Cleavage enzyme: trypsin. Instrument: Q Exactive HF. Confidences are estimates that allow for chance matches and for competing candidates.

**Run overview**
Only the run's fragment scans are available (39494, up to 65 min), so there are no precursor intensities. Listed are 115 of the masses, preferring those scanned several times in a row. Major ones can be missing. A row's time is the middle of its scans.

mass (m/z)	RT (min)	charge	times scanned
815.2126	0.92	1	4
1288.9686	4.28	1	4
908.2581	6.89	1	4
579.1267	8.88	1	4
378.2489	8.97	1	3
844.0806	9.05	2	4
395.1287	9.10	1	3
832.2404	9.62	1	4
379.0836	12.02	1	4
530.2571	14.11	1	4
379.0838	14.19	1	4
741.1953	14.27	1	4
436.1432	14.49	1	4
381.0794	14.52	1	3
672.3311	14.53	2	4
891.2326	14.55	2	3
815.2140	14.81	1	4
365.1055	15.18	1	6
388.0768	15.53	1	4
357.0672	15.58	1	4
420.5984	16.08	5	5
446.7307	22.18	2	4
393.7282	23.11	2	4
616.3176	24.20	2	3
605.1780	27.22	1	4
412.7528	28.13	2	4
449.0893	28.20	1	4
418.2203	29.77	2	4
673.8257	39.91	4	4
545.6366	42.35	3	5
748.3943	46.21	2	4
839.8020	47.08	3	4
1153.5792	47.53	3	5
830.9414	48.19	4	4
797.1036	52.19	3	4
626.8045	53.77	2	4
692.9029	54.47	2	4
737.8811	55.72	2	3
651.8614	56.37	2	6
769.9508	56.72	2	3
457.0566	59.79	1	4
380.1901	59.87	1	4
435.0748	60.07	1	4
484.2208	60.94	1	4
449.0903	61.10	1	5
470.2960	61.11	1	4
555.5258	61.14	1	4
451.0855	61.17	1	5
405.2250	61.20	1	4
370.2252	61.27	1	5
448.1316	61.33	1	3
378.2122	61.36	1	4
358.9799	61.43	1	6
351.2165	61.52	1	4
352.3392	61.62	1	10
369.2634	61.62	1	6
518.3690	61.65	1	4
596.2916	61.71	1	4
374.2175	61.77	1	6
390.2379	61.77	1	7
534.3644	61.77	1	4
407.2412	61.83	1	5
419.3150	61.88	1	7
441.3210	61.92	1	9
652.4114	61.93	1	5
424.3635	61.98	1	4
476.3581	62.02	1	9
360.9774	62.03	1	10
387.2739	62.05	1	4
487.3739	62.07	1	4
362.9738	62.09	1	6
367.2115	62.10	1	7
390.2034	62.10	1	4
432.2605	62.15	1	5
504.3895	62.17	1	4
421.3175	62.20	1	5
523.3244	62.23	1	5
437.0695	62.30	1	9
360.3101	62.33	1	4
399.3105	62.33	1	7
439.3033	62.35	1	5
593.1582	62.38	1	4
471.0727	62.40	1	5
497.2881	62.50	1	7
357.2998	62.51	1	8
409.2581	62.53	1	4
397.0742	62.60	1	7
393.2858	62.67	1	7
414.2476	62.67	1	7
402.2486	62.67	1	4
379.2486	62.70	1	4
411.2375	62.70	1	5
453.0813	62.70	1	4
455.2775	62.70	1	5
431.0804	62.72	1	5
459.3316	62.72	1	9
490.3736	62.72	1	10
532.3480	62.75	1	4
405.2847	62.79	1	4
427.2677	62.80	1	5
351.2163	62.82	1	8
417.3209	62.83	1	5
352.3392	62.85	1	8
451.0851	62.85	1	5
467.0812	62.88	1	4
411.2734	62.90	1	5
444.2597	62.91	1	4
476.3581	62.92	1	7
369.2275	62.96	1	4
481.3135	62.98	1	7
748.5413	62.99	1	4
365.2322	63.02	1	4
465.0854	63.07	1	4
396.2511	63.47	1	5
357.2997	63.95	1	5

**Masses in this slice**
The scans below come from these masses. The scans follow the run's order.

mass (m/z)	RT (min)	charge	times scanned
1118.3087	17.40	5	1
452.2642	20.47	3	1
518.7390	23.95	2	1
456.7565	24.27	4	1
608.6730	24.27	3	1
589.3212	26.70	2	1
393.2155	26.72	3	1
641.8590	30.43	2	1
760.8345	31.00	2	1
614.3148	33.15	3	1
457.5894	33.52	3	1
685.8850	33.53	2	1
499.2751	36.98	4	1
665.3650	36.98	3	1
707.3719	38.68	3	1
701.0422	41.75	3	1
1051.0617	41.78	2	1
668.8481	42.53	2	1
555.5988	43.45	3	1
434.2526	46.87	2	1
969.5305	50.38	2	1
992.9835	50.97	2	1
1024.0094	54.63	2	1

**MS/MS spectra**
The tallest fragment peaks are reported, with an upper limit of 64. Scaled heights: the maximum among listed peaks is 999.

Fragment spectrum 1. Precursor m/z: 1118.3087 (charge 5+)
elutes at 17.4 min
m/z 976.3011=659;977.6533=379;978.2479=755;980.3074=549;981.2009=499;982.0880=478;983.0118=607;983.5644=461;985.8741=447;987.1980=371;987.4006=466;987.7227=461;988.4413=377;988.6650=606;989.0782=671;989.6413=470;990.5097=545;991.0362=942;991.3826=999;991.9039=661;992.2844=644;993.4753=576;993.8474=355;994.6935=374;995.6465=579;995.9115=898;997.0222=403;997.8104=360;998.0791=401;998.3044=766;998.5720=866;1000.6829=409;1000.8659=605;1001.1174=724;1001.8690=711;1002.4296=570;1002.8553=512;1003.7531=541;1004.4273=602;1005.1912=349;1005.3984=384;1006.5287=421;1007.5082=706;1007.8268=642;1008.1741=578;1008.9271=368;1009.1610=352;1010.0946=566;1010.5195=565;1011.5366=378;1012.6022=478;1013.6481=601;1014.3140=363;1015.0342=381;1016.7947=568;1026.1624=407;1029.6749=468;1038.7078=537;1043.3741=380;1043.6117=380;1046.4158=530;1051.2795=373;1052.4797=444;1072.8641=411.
Matches: unassigned

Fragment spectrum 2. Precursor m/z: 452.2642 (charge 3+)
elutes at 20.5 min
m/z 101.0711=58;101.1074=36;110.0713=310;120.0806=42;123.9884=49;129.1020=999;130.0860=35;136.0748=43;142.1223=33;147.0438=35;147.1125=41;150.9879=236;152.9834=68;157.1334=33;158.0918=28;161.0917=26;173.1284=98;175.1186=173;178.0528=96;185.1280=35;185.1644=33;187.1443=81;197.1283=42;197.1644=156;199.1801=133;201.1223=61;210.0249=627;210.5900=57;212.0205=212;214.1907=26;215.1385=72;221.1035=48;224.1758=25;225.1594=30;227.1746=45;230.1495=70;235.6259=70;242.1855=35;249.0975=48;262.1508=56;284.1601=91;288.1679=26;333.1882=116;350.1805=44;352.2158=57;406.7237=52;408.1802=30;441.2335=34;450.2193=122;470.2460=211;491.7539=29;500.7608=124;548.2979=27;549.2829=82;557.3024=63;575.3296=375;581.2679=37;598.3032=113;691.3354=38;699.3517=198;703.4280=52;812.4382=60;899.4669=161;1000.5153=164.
Matches:
1) KIITSLTQHASR | 0.99
Peak annotations: 175.1186 = y1 | 262.1508 = y2 | 333.1882 = y3 | 470.2460 = y4 | 235.6259 = y4²⁺ | 598.3032 = y5 | 699.3517 = y6 | 350.1805 = y6²⁺ | 812.4382 = y7 | 406.7237 = y7²⁺ | 899.4669 = y8 | 1000.5153 = y9 | 500.7608 = y9²⁺ | 557.3024 = y10²⁺ | 242.1855 = b2 | 158.0918 = y1-NH3 | 441.2335 = y8-H2O²⁺ | 491.7539 = y9-H2O²⁺ | 548.2979 = y10-H2O²⁺ | 224.1758 = b2-H2O | 225.1594 = b2-NH3 | 101.1074 = a1 | 214.1907 = a2 | 101.0711 = imm. Q | 110.0713 = imm. H

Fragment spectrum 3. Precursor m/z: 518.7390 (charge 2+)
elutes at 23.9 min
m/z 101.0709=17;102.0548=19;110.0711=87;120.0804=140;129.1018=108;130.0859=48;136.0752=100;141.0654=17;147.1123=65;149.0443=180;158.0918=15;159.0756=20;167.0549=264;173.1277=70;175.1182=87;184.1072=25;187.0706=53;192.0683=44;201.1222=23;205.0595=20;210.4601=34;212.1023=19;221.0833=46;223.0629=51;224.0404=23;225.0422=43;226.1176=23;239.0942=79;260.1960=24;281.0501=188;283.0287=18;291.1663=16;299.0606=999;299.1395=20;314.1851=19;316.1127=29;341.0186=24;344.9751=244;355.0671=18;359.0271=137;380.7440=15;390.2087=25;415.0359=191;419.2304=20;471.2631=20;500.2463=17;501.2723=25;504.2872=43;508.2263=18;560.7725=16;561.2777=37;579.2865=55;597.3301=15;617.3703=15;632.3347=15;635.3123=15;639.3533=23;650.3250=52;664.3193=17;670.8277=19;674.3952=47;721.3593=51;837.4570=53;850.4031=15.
Matches:
1) ADEAAGAFER | 0.85
Peak annotations: 175.1182 = y1 | 579.2865 = y5 | 650.3250 = y6 | 721.3593 = y7 | 850.4031 = y8 | 187.0706 = b2 | 316.1127 = b3 | 158.0918 = y1-NH3 | 561.2777 = y5-H2O | 159.0756 = a2 | 102.0548 = imm. E | 120.0804 = imm. F

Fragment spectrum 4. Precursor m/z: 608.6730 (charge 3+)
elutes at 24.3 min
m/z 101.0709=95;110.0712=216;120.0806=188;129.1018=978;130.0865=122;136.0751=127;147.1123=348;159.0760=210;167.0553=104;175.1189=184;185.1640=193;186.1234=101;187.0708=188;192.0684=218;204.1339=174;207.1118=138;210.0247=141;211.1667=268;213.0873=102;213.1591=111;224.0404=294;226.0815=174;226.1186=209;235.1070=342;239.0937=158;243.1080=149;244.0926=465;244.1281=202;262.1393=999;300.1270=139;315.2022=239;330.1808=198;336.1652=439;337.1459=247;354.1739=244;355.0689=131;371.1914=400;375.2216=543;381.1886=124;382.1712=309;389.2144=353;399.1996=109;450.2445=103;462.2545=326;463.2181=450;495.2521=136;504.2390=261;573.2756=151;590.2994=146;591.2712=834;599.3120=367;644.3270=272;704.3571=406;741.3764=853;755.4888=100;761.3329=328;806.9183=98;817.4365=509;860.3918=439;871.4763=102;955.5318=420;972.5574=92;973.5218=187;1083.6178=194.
Matches:
1) VIARPFVGDKPGHFQR | 0.90
Peak annotations: 175.1189 = y1 | 450.2445 = y3 | 644.3270 = y5 | 741.3764 = y6 | 371.1914 = y6²⁺ | 213.1591 = b2 | 955.5318 = b9 | 1083.6178 = b10 | 185.1640 = a2 | 101.0709 = imm. Q | 110.0712 = imm. H | 120.0806 = imm. F
Apparently also in the isolation window: DAGLVDSDEPAK (2+), giving 147.1123 = y1 | 187.0708 = b2 | 244.0926 = b3 | 315.2022 = y3 | 761.3329 = y7 | 860.3918 = y8

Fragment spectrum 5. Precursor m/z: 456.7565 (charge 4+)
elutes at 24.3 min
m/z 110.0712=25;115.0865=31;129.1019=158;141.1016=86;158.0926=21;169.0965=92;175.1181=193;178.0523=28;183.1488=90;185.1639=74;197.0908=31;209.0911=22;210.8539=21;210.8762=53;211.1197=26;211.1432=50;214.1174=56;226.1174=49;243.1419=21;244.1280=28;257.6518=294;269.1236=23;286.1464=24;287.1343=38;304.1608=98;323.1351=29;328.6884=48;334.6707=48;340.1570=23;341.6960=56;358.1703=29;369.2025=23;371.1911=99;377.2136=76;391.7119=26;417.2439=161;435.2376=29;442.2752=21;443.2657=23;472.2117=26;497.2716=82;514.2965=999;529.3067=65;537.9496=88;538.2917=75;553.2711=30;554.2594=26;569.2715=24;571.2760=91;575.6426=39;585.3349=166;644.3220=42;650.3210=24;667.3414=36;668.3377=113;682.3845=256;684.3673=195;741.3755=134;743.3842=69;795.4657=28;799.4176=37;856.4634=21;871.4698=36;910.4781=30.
Same neutral mass as scan 4, in a different charge state and at about the same time. The peaks in common include scan 4's y1, y5, y6 and y6²⁺.
Matches:
1) VIARPFVGDKPGHFQR | 0.90
Peak annotations: 175.1181 = y1 | 644.3220 = y5 | 741.3755 = y6 | 371.1911 = y6²⁺ | 435.2376 = y7²⁺ | 537.9496 = y14³⁺ | 575.6426 = y15³⁺ | 158.0926 = y1-NH3 | 286.1464 = y2-NH3 | 185.1639 = a2 | 110.0712 = imm. H

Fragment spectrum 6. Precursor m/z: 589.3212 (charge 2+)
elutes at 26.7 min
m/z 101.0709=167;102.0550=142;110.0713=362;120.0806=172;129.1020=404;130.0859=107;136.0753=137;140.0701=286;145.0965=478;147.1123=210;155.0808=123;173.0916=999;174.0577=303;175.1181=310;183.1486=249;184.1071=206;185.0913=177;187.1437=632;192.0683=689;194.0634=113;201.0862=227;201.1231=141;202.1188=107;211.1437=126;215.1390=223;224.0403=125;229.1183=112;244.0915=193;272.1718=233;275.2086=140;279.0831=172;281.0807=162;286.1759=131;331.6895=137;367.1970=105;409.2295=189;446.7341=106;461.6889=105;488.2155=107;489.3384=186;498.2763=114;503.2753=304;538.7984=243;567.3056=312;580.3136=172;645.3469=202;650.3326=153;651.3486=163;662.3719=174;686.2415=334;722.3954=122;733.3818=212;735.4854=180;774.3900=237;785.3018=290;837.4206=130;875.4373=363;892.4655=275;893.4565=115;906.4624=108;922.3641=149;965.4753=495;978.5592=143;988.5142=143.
Matches:
1) TALTEFSRPR | 0.99
Peak annotations: 175.1181 = y1 | 272.1718 = y2 | 662.3719 = y5 | 331.6895 = y5²⁺ | 892.4655 = y7 | 446.7341 = y7²⁺ | 503.2753 = y8²⁺ | 538.7984 = y9²⁺ | 173.0916 = b2 | 286.1759 = b3 | 906.4624 = b8 | 498.2763 = y4-NH3 | 645.3469 = y5-NH3 | 774.3900 = y6-NH3 | 875.4373 = y7-NH3 | 988.5142 = y8-NH3 | 155.0808 = b2-H2O | 145.0965 = a2 | 580.3136 = p-H2O²⁺ | 102.0550 = imm. E | 120.0806 = imm. F
Apparently also in the isolation window: TLGADALEPHR (2+), giving 215.1390 = b2 | 409.2295 = y3 | 722.3954 = y6 | 837.4206 = y7 | 965.4753 = y9

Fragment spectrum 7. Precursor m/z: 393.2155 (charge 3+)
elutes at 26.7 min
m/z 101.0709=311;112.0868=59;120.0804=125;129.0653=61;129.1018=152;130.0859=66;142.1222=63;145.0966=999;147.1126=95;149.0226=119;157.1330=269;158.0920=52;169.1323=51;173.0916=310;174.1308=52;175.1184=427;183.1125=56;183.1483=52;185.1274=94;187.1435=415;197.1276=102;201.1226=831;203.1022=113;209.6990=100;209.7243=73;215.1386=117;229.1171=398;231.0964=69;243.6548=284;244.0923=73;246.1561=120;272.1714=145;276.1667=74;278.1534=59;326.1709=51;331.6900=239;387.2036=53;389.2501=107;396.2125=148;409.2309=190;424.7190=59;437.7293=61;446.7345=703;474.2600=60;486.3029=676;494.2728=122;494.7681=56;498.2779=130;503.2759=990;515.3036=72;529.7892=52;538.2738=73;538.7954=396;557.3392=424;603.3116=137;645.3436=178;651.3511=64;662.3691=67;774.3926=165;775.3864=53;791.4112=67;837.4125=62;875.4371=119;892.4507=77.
The same neutral mass as scan 6, in a different charge state and at about the same time. Recurring here: scan 6's b2, y1, y2, y5, y5²⁺, y7²⁺, y8²⁺ and y9²⁺.
Matches:
1) TALTEFSRPR | 0.99
Peak annotations: 175.1184 = y1 | 272.1714 = y2 | 515.3036 = y4 | 662.3691 = y5 | 331.6900 = y5²⁺ | 791.4112 = y6 | 396.2125 = y6²⁺ | 446.7345 = y7²⁺ | 503.2759 = y8²⁺ | 538.7954 = y9²⁺ | 173.0916 = b2 | 158.0920 = y1-NH3 | 498.2779 = y4-NH3 | 645.3436 = y5-NH3 | 774.3926 = y6-NH3 | 387.2036 = y6-H2O²⁺ | 875.4371 = y7-NH3 | 437.7293 = y7-H2O²⁺ | 494.2728 = y8-H2O²⁺ | 494.7681 = y8-NH3²⁺ | 529.7892 = y9-H2O²⁺ | 145.0966 = a2 | 157.1330 = int(AL-CO) | 185.1274 = int(AL) | 187.1435 = int(LT-CO) | 197.1276 = int(LT-H2O) | 203.1022 = int(TE-CO) | 215.1386 = int(LT) | 231.0964 = int(TE) | 112.0868 = imm. R-NH3 | 120.0804 = imm. F

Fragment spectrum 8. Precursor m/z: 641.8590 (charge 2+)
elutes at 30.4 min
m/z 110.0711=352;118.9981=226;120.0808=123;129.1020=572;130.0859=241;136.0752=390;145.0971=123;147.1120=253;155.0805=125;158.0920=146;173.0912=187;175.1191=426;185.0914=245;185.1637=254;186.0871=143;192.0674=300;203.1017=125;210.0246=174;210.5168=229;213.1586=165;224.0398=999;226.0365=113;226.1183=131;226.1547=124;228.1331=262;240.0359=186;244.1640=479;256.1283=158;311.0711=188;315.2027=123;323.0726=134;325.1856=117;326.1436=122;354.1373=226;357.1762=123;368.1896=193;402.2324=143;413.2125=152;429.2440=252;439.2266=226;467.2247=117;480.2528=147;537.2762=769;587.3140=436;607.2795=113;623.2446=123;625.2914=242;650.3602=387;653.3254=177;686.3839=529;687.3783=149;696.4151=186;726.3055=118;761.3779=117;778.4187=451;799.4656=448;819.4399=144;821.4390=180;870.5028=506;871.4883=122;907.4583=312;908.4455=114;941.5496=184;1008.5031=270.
Matches:
1) GGLNAAIVGQSAPK | 0.99
Peak annotations: 147.1120 = y1 | 244.1640 = y2 | 315.2027 = y3 | 402.2324 = y4 | 587.3140 = y6 | 686.3839 = y7 | 799.4656 = y8 | 870.5028 = y9 | 941.5496 = y10 | 228.1331 = b3 | 413.2125 = b5 | 696.4151 = b8 | 129.1020 = y1-H2O | 130.0859 = y1-NH3 | 226.1547 = y2-H2O | 467.2247 = b6-NH3 | 256.1283 = int(SAP)

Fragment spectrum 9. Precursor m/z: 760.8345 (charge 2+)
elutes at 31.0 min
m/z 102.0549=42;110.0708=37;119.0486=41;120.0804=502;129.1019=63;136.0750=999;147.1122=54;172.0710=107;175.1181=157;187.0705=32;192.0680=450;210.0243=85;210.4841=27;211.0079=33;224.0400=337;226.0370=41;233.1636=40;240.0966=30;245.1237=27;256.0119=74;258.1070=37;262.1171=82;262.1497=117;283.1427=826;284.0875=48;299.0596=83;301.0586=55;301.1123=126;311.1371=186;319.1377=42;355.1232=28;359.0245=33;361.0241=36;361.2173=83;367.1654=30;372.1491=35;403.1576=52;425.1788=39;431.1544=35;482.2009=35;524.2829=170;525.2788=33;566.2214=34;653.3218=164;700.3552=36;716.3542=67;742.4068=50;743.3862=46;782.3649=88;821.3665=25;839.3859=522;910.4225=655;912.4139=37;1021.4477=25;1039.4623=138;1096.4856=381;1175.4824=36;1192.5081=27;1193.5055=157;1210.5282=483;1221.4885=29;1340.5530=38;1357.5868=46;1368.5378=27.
Matches:
1) YFNGEAGEEYVSR | 0.99
Peak annotations: 175.1181 = y1 | 262.1497 = y2 | 361.2173 = y3 | 524.2829 = y4 | 653.3218 = y5 | 782.3649 = y6 | 839.3859 = y7 | 910.4225 = y8 | 1039.4623 = y9 | 1096.4856 = y10 | 1210.5282 = y11 | 1357.5868 = y12 | 311.1371 = b2 | 425.1788 = b3 | 482.2009 = b4 | 245.1237 = y2-NH3 | 1021.4477 = y9-H2O | 1192.5081 = y11-H2O | 1193.5055 = y11-NH3 | 283.1427 = a2 | 172.0710 = int(NG) | 187.0705 = int(GE) | 240.0966 = int(GEA-H2O) | 258.1070 = int(GEA) | 262.1171 = int(FN) | 301.1123 = int(NGE) | 319.1377 = int(FNG) | 372.1491 = int(NGEA) | 102.0549 = imm. E | 120.0804 = imm. F | 136.0750 = imm. Y

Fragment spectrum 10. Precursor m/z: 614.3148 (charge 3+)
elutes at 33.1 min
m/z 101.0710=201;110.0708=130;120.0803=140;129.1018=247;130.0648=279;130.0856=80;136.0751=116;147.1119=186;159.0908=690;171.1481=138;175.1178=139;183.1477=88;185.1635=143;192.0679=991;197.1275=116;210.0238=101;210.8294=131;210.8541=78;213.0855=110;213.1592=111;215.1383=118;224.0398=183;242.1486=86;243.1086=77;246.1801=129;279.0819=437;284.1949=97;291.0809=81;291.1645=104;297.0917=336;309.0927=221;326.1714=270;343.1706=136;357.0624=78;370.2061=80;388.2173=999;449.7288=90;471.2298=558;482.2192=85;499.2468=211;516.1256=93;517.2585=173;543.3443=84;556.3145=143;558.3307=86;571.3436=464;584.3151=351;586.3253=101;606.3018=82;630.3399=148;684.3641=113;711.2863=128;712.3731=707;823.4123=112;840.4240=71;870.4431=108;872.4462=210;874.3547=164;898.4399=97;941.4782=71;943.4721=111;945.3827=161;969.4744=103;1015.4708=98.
Matches:
1) RADQIQWANQIEPGSK | 0.99
Peak annotations: 147.1119 = y1 | 291.1645 = y3 | 388.2173 = y4 | 517.2585 = y5 | 630.3399 = y6 | 872.4462 = y8 | 943.4721 = y9 | 343.1706 = b3 | 471.2298 = b4 | 584.3151 = b5 | 712.3731 = b6 | 898.4399 = b7 | 449.7288 = b7²⁺ | 969.4744 = b8 | 606.3018 = b10²⁺ | 129.1018 = y1-H2O | 130.0856 = y1-NH3 | 370.2061 = y4-H2O | 499.2468 = y5-H2O | 556.3145 = a5 | 242.1486 = int(QI) | 243.1086 = int(NQ) | 101.0710 = imm. Q | 159.0908 = imm. W
Apparently also in the isolation window: LGLAYGGDGYDK (2+), giving 284.1949 = b3 | 482.2192 = y4 | 711.2863 = y7 | 874.3547 = y8

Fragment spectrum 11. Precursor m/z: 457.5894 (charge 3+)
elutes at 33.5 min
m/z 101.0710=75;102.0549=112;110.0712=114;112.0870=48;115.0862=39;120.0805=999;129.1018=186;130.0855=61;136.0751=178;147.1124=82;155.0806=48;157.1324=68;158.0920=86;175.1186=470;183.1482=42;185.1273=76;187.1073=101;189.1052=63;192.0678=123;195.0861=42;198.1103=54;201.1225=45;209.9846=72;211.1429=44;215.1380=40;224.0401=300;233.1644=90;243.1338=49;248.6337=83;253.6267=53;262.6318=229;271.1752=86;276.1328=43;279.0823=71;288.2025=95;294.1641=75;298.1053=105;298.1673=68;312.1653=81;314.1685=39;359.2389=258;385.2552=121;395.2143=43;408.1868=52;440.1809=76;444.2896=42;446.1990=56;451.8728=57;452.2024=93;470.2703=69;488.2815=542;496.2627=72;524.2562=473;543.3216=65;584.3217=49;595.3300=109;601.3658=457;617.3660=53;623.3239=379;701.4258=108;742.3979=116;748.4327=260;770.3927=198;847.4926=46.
Matches:
1) RHTEVFLEALR | 0.99
Peak annotations: 175.1186 = y1 | 288.2025 = y2 | 359.2389 = y3 | 488.2815 = y4 | 601.3658 = y5 | 748.4327 = y6 | 294.1641 = b2 | 395.2143 = b3 | 198.1103 = b3²⁺ | 524.2562 = b4 | 262.6318 = b4²⁺ | 623.3239 = b5 | 312.1653 = b5²⁺ | 770.3927 = b6 | 158.0920 = y1-NH3 | 271.1752 = y2-NH3 | 470.2703 = y4-H2O | 189.1052 = b3-H2O²⁺ | 253.6267 = b4-H2O²⁺ | 496.2627 = a4 | 595.3300 = a5 | 742.3979 = a6 | 157.1324 = int(AL-CO) | 185.1273 = int(AL) | 215.1380 = int(LE-CO) | 243.1338 = int(LE) | 314.1685 = int(LEA) | 102.0549 = imm. E | 110.0712 = imm. H | 112.0870 = imm. R-NH3 | 120.0805 = imm. F

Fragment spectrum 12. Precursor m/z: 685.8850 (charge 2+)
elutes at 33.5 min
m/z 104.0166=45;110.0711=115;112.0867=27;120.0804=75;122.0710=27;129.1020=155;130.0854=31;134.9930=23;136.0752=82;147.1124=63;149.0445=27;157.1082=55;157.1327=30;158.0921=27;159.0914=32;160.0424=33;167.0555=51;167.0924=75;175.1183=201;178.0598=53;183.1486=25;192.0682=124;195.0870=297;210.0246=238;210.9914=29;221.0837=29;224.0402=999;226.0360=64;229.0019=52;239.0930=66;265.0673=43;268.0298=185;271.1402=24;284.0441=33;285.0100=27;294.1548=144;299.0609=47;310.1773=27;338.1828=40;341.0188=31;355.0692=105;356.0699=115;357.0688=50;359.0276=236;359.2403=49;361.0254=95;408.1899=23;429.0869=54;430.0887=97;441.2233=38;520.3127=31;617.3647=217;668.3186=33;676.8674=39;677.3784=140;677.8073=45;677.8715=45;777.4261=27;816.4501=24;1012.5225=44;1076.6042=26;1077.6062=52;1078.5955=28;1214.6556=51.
Matches:
1) GHVFIAQPPLYK picked at isotope +1 | 0.90
Peak annotations: 147.1124 = y1 | 310.1773 = y2 | 520.3127 = y4 | 617.3647 = y5 | 816.4501 = y7 | 1076.6042 = y9 | 195.0870 = b2 | 294.1548 = b3 | 441.2233 = b4 | 129.1020 = y1-H2O | 130.0854 = y1-NH3 | 167.0924 = a2 | 676.8674 = p-NH3²⁺ | 110.0711 = imm. H | 120.0804 = imm. F | 136.0752 = imm. Y | 1077.6062 = y9 M+1

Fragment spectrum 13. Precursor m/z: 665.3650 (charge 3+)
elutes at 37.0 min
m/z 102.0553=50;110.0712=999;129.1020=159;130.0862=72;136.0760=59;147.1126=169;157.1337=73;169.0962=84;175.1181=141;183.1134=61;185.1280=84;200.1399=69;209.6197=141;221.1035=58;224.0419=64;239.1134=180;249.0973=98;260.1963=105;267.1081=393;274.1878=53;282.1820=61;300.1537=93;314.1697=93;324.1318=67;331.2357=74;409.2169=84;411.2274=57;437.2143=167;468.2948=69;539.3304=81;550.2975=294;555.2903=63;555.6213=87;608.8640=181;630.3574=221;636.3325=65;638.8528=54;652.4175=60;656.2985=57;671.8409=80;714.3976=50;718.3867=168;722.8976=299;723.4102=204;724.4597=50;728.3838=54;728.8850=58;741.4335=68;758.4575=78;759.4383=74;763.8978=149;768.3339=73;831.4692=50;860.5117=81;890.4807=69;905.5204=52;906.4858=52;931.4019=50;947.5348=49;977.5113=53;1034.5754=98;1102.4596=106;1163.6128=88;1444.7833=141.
Matches:
1) HEGIIPALESSHALAHALK | 0.99
Peak annotations: 147.1126 = y1 | 260.1963 = y2 | 331.2357 = y3 | 468.2948 = y4 | 539.3304 = y5 | 652.4175 = y6 | 860.5117 = y8 | 947.5348 = y9 | 1034.5754 = y10 | 1163.6128 = y11 | 638.8528 = y12²⁺ | 1444.7833 = y14 | 722.8976 = y14²⁺ | 267.1081 = b2 | 324.1318 = b3 | 437.2143 = b4 | 550.2975 = b5 | 718.3867 = b7 | 831.4692 = b8 | 671.8409 = b13²⁺ | 728.3838 = b14²⁺ | 763.8978 = b15²⁺ | 129.1020 = y1-H2O | 130.0862 = y1-NH3 | 249.0973 = b2-H2O | 239.1134 = a2 | 409.2169 = a4 | 157.1337 = int(AL-CO) | 169.0962 = int(PA) | 185.1280 = int(AL) | 282.1820 = int(IPA) | 300.1537 = int(EGI) | 314.1697 = int(ALE) | 102.0553 = imm. E | 110.0712 = imm. H | 728.8850 = b14²⁺ M+1

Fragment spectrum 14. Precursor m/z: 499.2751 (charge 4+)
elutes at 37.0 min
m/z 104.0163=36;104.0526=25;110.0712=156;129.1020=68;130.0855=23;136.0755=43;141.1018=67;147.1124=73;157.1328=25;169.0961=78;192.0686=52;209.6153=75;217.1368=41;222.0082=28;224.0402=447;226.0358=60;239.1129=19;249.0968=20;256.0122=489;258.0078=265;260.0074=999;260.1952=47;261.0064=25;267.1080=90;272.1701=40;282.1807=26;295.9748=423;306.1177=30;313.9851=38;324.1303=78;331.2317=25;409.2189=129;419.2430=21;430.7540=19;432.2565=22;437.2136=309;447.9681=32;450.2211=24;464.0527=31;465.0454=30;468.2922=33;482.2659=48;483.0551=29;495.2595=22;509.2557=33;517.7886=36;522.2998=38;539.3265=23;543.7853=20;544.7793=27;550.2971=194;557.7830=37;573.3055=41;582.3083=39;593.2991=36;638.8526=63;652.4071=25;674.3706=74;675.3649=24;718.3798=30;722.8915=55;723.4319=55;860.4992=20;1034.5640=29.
Same neutral mass as scan 13, at another charge and at about the same time. Shared peaks include scan 13's y3, y4, y5, y6, y8, y10, y12²⁺ and y14²⁺.
Matches:
1) HEGIIPALESSHALAHALK | 0.99
Peak annotations: 147.1124 = y1 | 260.1952 = y2 | 331.2317 = y3 | 468.2922 = y4 | 539.3265 = y5 | 652.4071 = y6 | 860.4992 = y8 | 430.7540 = y8²⁺ | 1034.5640 = y10 | 517.7886 = y10²⁺ | 582.3083 = y11²⁺ | 638.8526 = y12²⁺ | 674.3706 = y13²⁺ | 722.8915 = y14²⁺ | 482.2659 = y14³⁺ | 267.1080 = b2 | 324.1303 = b3 | 437.2136 = b4 | 550.2971 = b5 | 718.3798 = b7 | 129.1020 = y1-H2O | 130.0855 = y1-NH3 | 522.2998 = y5-NH3 | 573.3055 = y11-H2O²⁺ | 249.0968 = b2-H2O | 306.1177 = b3-H2O | 239.1129 = a2 | 409.2189 = a4 | 282.1807 = int(IPA) | 110.0712 = imm. H

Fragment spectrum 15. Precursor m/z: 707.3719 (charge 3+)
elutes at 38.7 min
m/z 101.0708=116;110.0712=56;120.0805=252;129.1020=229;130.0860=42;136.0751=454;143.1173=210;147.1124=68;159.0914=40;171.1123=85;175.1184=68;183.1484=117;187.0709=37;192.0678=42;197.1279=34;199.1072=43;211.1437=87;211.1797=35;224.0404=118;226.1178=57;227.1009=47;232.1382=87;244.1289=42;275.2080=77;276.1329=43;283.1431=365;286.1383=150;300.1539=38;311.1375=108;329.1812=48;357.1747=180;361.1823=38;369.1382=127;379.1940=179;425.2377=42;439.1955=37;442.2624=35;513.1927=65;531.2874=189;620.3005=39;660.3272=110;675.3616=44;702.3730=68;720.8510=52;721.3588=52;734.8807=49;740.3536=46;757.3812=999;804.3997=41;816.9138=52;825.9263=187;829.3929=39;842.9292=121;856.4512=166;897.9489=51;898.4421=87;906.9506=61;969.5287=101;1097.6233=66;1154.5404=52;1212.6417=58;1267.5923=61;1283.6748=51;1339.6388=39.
Matches:
1) GIDALPLTGQYTHYSLDKK | 0.90
Peak annotations: 147.1124 = y1 | 275.2080 = y2 | 720.8510 = y12²⁺ | 825.9263 = y14²⁺ | 171.1123 = b2 | 286.1383 = b3 | 357.1747 = b4 | 129.1020 = y1-H2O | 130.0860 = y1-NH3 | 816.9138 = y14-H2O²⁺ | 143.1173 = a2 | 329.1812 = a4 | 300.1539 = int(IDA) | 101.0708 = imm. Q | 110.0712 = imm. H | 136.0751 = imm. Y | 721.3588 = y12²⁺ M+1
Apparently also in the isolation window: YFQTDNAADKLVPEGIEGR (3+), giving 175.1184 = y1 | 232.1382 = y2 | 311.1375 = b2 | 361.1823 = y3 | 439.1955 = b3 | 531.2874 = y5 | 660.3272 = y6 | 757.3812 = y7 | 856.4512 = y8 | 969.5287 = y9 | 1097.6233 = y10 | 1267.5923 = b11

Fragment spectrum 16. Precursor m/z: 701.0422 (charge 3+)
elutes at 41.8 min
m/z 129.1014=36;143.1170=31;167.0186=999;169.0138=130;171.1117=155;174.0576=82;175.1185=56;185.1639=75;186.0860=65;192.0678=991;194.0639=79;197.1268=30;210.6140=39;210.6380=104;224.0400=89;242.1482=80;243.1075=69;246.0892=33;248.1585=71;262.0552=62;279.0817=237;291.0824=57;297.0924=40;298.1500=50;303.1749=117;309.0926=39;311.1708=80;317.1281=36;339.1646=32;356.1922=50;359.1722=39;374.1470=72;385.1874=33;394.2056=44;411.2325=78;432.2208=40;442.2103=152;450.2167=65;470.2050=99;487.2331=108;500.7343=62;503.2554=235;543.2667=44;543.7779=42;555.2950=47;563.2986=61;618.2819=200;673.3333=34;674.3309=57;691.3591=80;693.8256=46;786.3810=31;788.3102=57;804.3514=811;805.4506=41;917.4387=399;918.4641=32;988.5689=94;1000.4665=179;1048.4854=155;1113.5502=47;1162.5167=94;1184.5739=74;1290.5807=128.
Matches:
1) LVGRDEQSDIALLQLSDTK | 0.90
Peak annotations: 248.1585 = y2 | 450.2167 = y4 | 563.2986 = y5 | 691.3591 = y6 | 988.5689 = y9 | 1000.4665 = b9 | 500.7343 = b9²⁺ | 1113.5502 = b10 | 1184.5739 = b11 | 129.1014 = y1-H2O | 674.3309 = y6-NH3 | 394.2056 = y7-NH3²⁺ | 918.4641 = b17-H2O²⁺ | 185.1639 = a2

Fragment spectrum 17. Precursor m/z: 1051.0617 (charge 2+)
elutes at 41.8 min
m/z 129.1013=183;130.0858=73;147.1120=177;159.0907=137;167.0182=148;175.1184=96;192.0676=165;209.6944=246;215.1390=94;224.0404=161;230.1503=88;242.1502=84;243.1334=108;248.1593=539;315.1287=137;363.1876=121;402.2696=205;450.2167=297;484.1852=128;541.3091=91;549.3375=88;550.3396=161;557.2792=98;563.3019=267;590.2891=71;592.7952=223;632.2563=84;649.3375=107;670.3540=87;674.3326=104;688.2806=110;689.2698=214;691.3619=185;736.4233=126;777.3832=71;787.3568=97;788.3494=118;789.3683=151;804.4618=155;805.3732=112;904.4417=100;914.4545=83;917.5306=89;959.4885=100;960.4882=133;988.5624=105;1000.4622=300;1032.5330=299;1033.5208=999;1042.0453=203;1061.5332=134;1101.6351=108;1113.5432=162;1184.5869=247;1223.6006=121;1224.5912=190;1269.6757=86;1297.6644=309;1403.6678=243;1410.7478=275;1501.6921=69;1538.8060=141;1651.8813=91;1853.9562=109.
The same neutral mass as scan 16, in a different charge state and at about the same time. Recurring here: that scan's b9, b10, b11, y2, y4, y5, y6 and y9.
Matches:
1) LVGRDEQSDIALLQLSDTK | 0.99
Peak annotations: 147.1120 = y1 | 248.1593 = y2 | 363.1876 = y3 | 450.2167 = y4 | 563.3019 = y5 | 691.3619 = y6 | 917.5306 = y8 | 988.5624 = y9 | 1101.6351 = y10 | 541.3091 = b5 | 670.3540 = b6 | 1000.4622 = b9 | 1113.5432 = b10 | 557.2792 = b10²⁺ | 1184.5869 = b11 | 592.7952 = b11²⁺ | 1297.6644 = b12 | 649.3375 = b12²⁺ | 1410.7478 = b13 | 1538.8060 = b14 | 1651.8813 = b15 | 1853.9562 = b17 | 129.1013 = y1-H2O | 130.0858 = y1-NH3 | 230.1503 = y2-H2O | 674.3326 = y6-NH3 | 1269.6757 = a12 | 1042.0453 = p-H2O²⁺ | 242.1502 = int(LQ)

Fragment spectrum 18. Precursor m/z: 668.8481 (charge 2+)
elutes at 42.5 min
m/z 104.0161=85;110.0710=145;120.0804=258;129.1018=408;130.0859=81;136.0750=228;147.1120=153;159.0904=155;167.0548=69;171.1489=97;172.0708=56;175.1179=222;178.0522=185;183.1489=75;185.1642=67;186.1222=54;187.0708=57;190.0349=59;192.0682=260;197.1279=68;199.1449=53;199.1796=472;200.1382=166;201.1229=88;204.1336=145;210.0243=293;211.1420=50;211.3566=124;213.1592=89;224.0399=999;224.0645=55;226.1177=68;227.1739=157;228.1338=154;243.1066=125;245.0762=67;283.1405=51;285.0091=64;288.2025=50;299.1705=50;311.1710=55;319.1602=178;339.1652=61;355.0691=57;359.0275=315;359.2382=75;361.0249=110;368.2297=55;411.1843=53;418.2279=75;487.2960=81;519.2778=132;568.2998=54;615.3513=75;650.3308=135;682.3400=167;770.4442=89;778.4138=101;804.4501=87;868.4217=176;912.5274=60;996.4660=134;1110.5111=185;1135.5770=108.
Matches:
1) LLNGAWYTVDGK | 0.99
Peak annotations: 147.1120 = y1 | 204.1336 = y2 | 319.1602 = y3 | 418.2279 = y4 | 519.2778 = y5 | 682.3400 = y6 | 868.4217 = y7 | 996.4660 = y9 | 1110.5111 = y10 | 227.1739 = b2 | 129.1018 = y1-H2O | 130.0859 = y1-NH3 | 186.1222 = y2-H2O | 199.1796 = a2 | 243.1066 = int(NGA) | 136.0750 = imm. Y | 159.0904 = imm. W

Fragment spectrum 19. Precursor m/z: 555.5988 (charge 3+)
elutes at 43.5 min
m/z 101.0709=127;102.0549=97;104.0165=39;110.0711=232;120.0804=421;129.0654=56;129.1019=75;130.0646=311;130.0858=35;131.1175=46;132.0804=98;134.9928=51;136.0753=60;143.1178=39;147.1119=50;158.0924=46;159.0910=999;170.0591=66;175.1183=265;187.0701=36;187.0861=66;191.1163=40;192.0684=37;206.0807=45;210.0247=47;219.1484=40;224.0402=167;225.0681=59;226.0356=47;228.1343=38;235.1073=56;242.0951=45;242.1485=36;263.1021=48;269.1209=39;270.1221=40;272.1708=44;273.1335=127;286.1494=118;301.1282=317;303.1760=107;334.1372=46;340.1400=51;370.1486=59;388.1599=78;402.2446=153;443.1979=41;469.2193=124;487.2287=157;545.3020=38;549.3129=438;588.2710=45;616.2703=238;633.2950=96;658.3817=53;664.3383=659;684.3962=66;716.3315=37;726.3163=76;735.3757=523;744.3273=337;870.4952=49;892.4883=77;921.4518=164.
Matches:
1) HYSVEQWADFVQR | 0.99
Peak annotations: 175.1183 = y1 | 303.1760 = y2 | 402.2446 = y3 | 549.3129 = y4 | 664.3383 = y5 | 735.3757 = y6 | 921.4518 = y7 | 301.1282 = b2 | 388.1599 = b3 | 487.2287 = b4 | 616.2703 = b5 | 744.3273 = b6 | 158.0924 = y1-NH3 | 286.1494 = y2-NH3 | 370.1486 = b3-H2O | 469.2193 = b4-H2O | 726.3163 = b6-H2O | 273.1335 = a2 | 588.2710 = a5 | 716.3315 = a6 | 187.0701 = int(AD) | 228.1343 = int(VQ) | 235.1073 = int(DF-CO) | 263.1021 = int(DF) | 334.1372 = int(ADF) | 101.0709 = imm. Q | 102.0549 = imm. E | 110.0711 = imm. H | 120.0804 = imm. F | 136.0753 = imm. Y | 159.0910 = imm. W

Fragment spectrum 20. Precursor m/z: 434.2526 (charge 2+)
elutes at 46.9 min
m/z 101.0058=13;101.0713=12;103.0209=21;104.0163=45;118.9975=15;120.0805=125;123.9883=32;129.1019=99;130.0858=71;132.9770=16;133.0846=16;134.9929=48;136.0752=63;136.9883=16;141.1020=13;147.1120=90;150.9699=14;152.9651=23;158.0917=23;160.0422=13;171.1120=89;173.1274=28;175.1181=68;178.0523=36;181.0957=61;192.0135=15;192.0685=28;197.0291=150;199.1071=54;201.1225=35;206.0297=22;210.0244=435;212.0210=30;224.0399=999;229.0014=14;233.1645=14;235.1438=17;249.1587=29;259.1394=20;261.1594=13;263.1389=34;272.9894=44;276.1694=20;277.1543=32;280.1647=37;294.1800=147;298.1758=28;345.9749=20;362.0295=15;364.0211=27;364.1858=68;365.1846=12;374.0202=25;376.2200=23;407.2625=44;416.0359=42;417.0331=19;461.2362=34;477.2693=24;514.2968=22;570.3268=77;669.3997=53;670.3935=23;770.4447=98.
Matches:
1) PTVYLFK | 0.99
Peak annotations: 147.1120 = y1 | 294.1800 = y2 | 407.2625 = y3 | 570.3268 = y4 | 669.3997 = y5 | 770.4447 = y6 | 199.1071 = b2 | 298.1758 = b3 | 461.2362 = b4 | 129.1019 = y1-H2O | 130.0858 = y1-NH3 | 276.1694 = y2-H2O | 277.1543 = y2-NH3 | 181.0957 = b2-H2O | 280.1647 = b3-H2O | 171.1120 = a2 | 364.1858 = int(TVY) | 376.2200 = int(VYL) | 477.2693 = int(TVYL) | 120.0805 = imm. F | 136.0752 = imm. Y

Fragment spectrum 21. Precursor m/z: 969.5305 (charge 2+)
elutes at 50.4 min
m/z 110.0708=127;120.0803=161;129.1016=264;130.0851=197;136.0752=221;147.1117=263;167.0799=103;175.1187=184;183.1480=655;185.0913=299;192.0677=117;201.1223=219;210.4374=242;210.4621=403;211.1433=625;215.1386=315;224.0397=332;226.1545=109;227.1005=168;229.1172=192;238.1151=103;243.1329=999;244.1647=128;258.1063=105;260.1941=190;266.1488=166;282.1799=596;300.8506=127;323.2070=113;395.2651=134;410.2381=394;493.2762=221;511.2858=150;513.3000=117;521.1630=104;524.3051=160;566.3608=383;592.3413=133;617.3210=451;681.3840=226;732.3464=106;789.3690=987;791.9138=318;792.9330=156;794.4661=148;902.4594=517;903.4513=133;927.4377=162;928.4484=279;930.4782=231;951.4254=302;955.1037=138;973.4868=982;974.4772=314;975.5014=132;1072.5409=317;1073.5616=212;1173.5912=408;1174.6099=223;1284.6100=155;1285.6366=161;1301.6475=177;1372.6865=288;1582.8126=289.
Matches:
1) LEIPLAQTVAIGDGANDLK | 0.99
Peak annotations: 147.1117 = y1 | 260.1941 = y2 | 617.3210 = y6 | 732.3464 = y7 | 789.3690 = y8 | 902.4594 = y9 | 973.4868 = y10 | 1072.5409 = y11 | 1173.5912 = y12 | 1301.6475 = y13 | 1372.6865 = y14 | 1582.8126 = y16 | 791.9138 = y16²⁺ | 243.1329 = b2 | 566.3608 = b5 | 129.1016 = y1-H2O | 130.0851 = y1-NH3 | 1284.6100 = y13-NH3 | 215.1386 = a2 | 282.1799 = int(PLA) | 395.2651 = int(IPLA) | 410.2381 = int(PLAQ) | 511.2858 = int(PLAQT)

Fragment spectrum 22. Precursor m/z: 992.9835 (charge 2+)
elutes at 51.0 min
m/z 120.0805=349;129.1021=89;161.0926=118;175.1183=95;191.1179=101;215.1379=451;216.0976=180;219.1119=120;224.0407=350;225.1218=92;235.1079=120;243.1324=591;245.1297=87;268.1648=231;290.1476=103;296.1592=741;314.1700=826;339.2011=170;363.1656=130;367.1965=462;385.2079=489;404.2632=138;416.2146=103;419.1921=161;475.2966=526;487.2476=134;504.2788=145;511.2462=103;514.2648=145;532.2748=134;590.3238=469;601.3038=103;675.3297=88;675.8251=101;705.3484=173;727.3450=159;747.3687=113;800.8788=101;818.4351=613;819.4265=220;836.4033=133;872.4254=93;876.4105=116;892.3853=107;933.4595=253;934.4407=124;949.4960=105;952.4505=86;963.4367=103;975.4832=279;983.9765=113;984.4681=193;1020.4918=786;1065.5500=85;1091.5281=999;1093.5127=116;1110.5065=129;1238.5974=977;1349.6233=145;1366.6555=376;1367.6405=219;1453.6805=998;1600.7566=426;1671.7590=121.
Matches:
1) ELAAFSQFASDLDDATRK | 0.99
Peak annotations: 404.2632 = y3 | 475.2966 = y4 | 590.3238 = y5 | 705.3484 = y6 | 818.4351 = y7 | 933.4595 = y8 | 1020.4918 = y9 | 1091.5281 = y10 | 1238.5974 = y11 | 1366.6555 = y12 | 1453.6805 = y13 | 727.3450 = y13²⁺ | 1600.7566 = y14 | 800.8788 = y14²⁺ | 836.4033 = y15²⁺ | 243.1324 = b2 | 314.1700 = b3 | 385.2079 = b4 | 532.2748 = b5 | 747.3687 = b7 | 129.1021 = y1-H2O | 1349.6233 = y12-NH3 | 225.1218 = b2-H2O | 296.1592 = b3-H2O | 367.1965 = b4-H2O | 514.2648 = b5-H2O | 215.1379 = a2 | 504.2788 = a5 | 983.9765 = p-H2O²⁺ | 984.4681 = p-NH3²⁺ | 191.1179 = int(AF-CO) | 216.0976 = int(SQ) | 219.1119 = int(AF) | 235.1079 = int(FS) | 290.1476 = int(AAF) | 363.1656 = int(FSQ) | 120.0805 = imm. F

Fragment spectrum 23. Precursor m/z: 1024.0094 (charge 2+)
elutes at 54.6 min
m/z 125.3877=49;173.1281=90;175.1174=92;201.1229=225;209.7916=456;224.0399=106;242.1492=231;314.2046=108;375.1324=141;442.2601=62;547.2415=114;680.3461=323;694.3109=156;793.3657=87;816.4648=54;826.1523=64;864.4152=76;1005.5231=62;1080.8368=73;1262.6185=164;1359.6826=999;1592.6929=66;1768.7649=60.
Matches:
1) SLLQMDPPSTLAVFGGEER | 0.99
Peak annotations: 175.1174 = y1 | 547.2415 = y5 | 694.3109 = y6 | 793.3657 = y7 | 864.4152 = y8 | 1262.6185 = y12 | 1359.6826 = y13 | 680.3461 = y13²⁺ | 201.1229 = b2 | 314.2046 = b3 | 442.2601 = b4 | 173.1281 = a2 | 242.1492 = int(LQ) | 375.1324 = int(QMD)

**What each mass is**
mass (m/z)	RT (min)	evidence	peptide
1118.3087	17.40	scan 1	unassigned
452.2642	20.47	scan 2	KIITSLTQHASR
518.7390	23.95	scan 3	ADEAAGAFER
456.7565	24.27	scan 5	VIARPFVGDKPGHFQR
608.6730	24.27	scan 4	VIARPFVGDKPGHFQR
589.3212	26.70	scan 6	TALTEFSRPR
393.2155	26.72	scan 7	TALTEFSRPR
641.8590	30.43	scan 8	GGLNAAIVGQSAPK
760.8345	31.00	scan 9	YFNGEAGEEYVSR
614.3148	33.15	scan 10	RADQIQWANQIEPGSK
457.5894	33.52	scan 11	RHTEVFLEALR
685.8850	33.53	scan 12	GHVFIAQPPLYK picked at isotope +1
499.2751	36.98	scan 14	HEGIIPALESSHALAHALK
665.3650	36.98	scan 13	HEGIIPALESSHALAHALK
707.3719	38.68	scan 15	GIDALPLTGQYTHYSLDKK
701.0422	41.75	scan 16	LVGRDEQSDIALLQLSDTK
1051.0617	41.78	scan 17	LVGRDEQSDIALLQLSDTK
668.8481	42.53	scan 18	LLNGAWYTVDGK
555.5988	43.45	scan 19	HYSVEQWADFVQR
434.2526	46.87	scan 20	PTVYLFK
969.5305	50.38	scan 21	LEIPLAQTVAIGDGANDLK
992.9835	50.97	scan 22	ELAAFSQFASDLDDATRK
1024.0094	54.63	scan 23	SLLQMDPPSTLAVFGGEER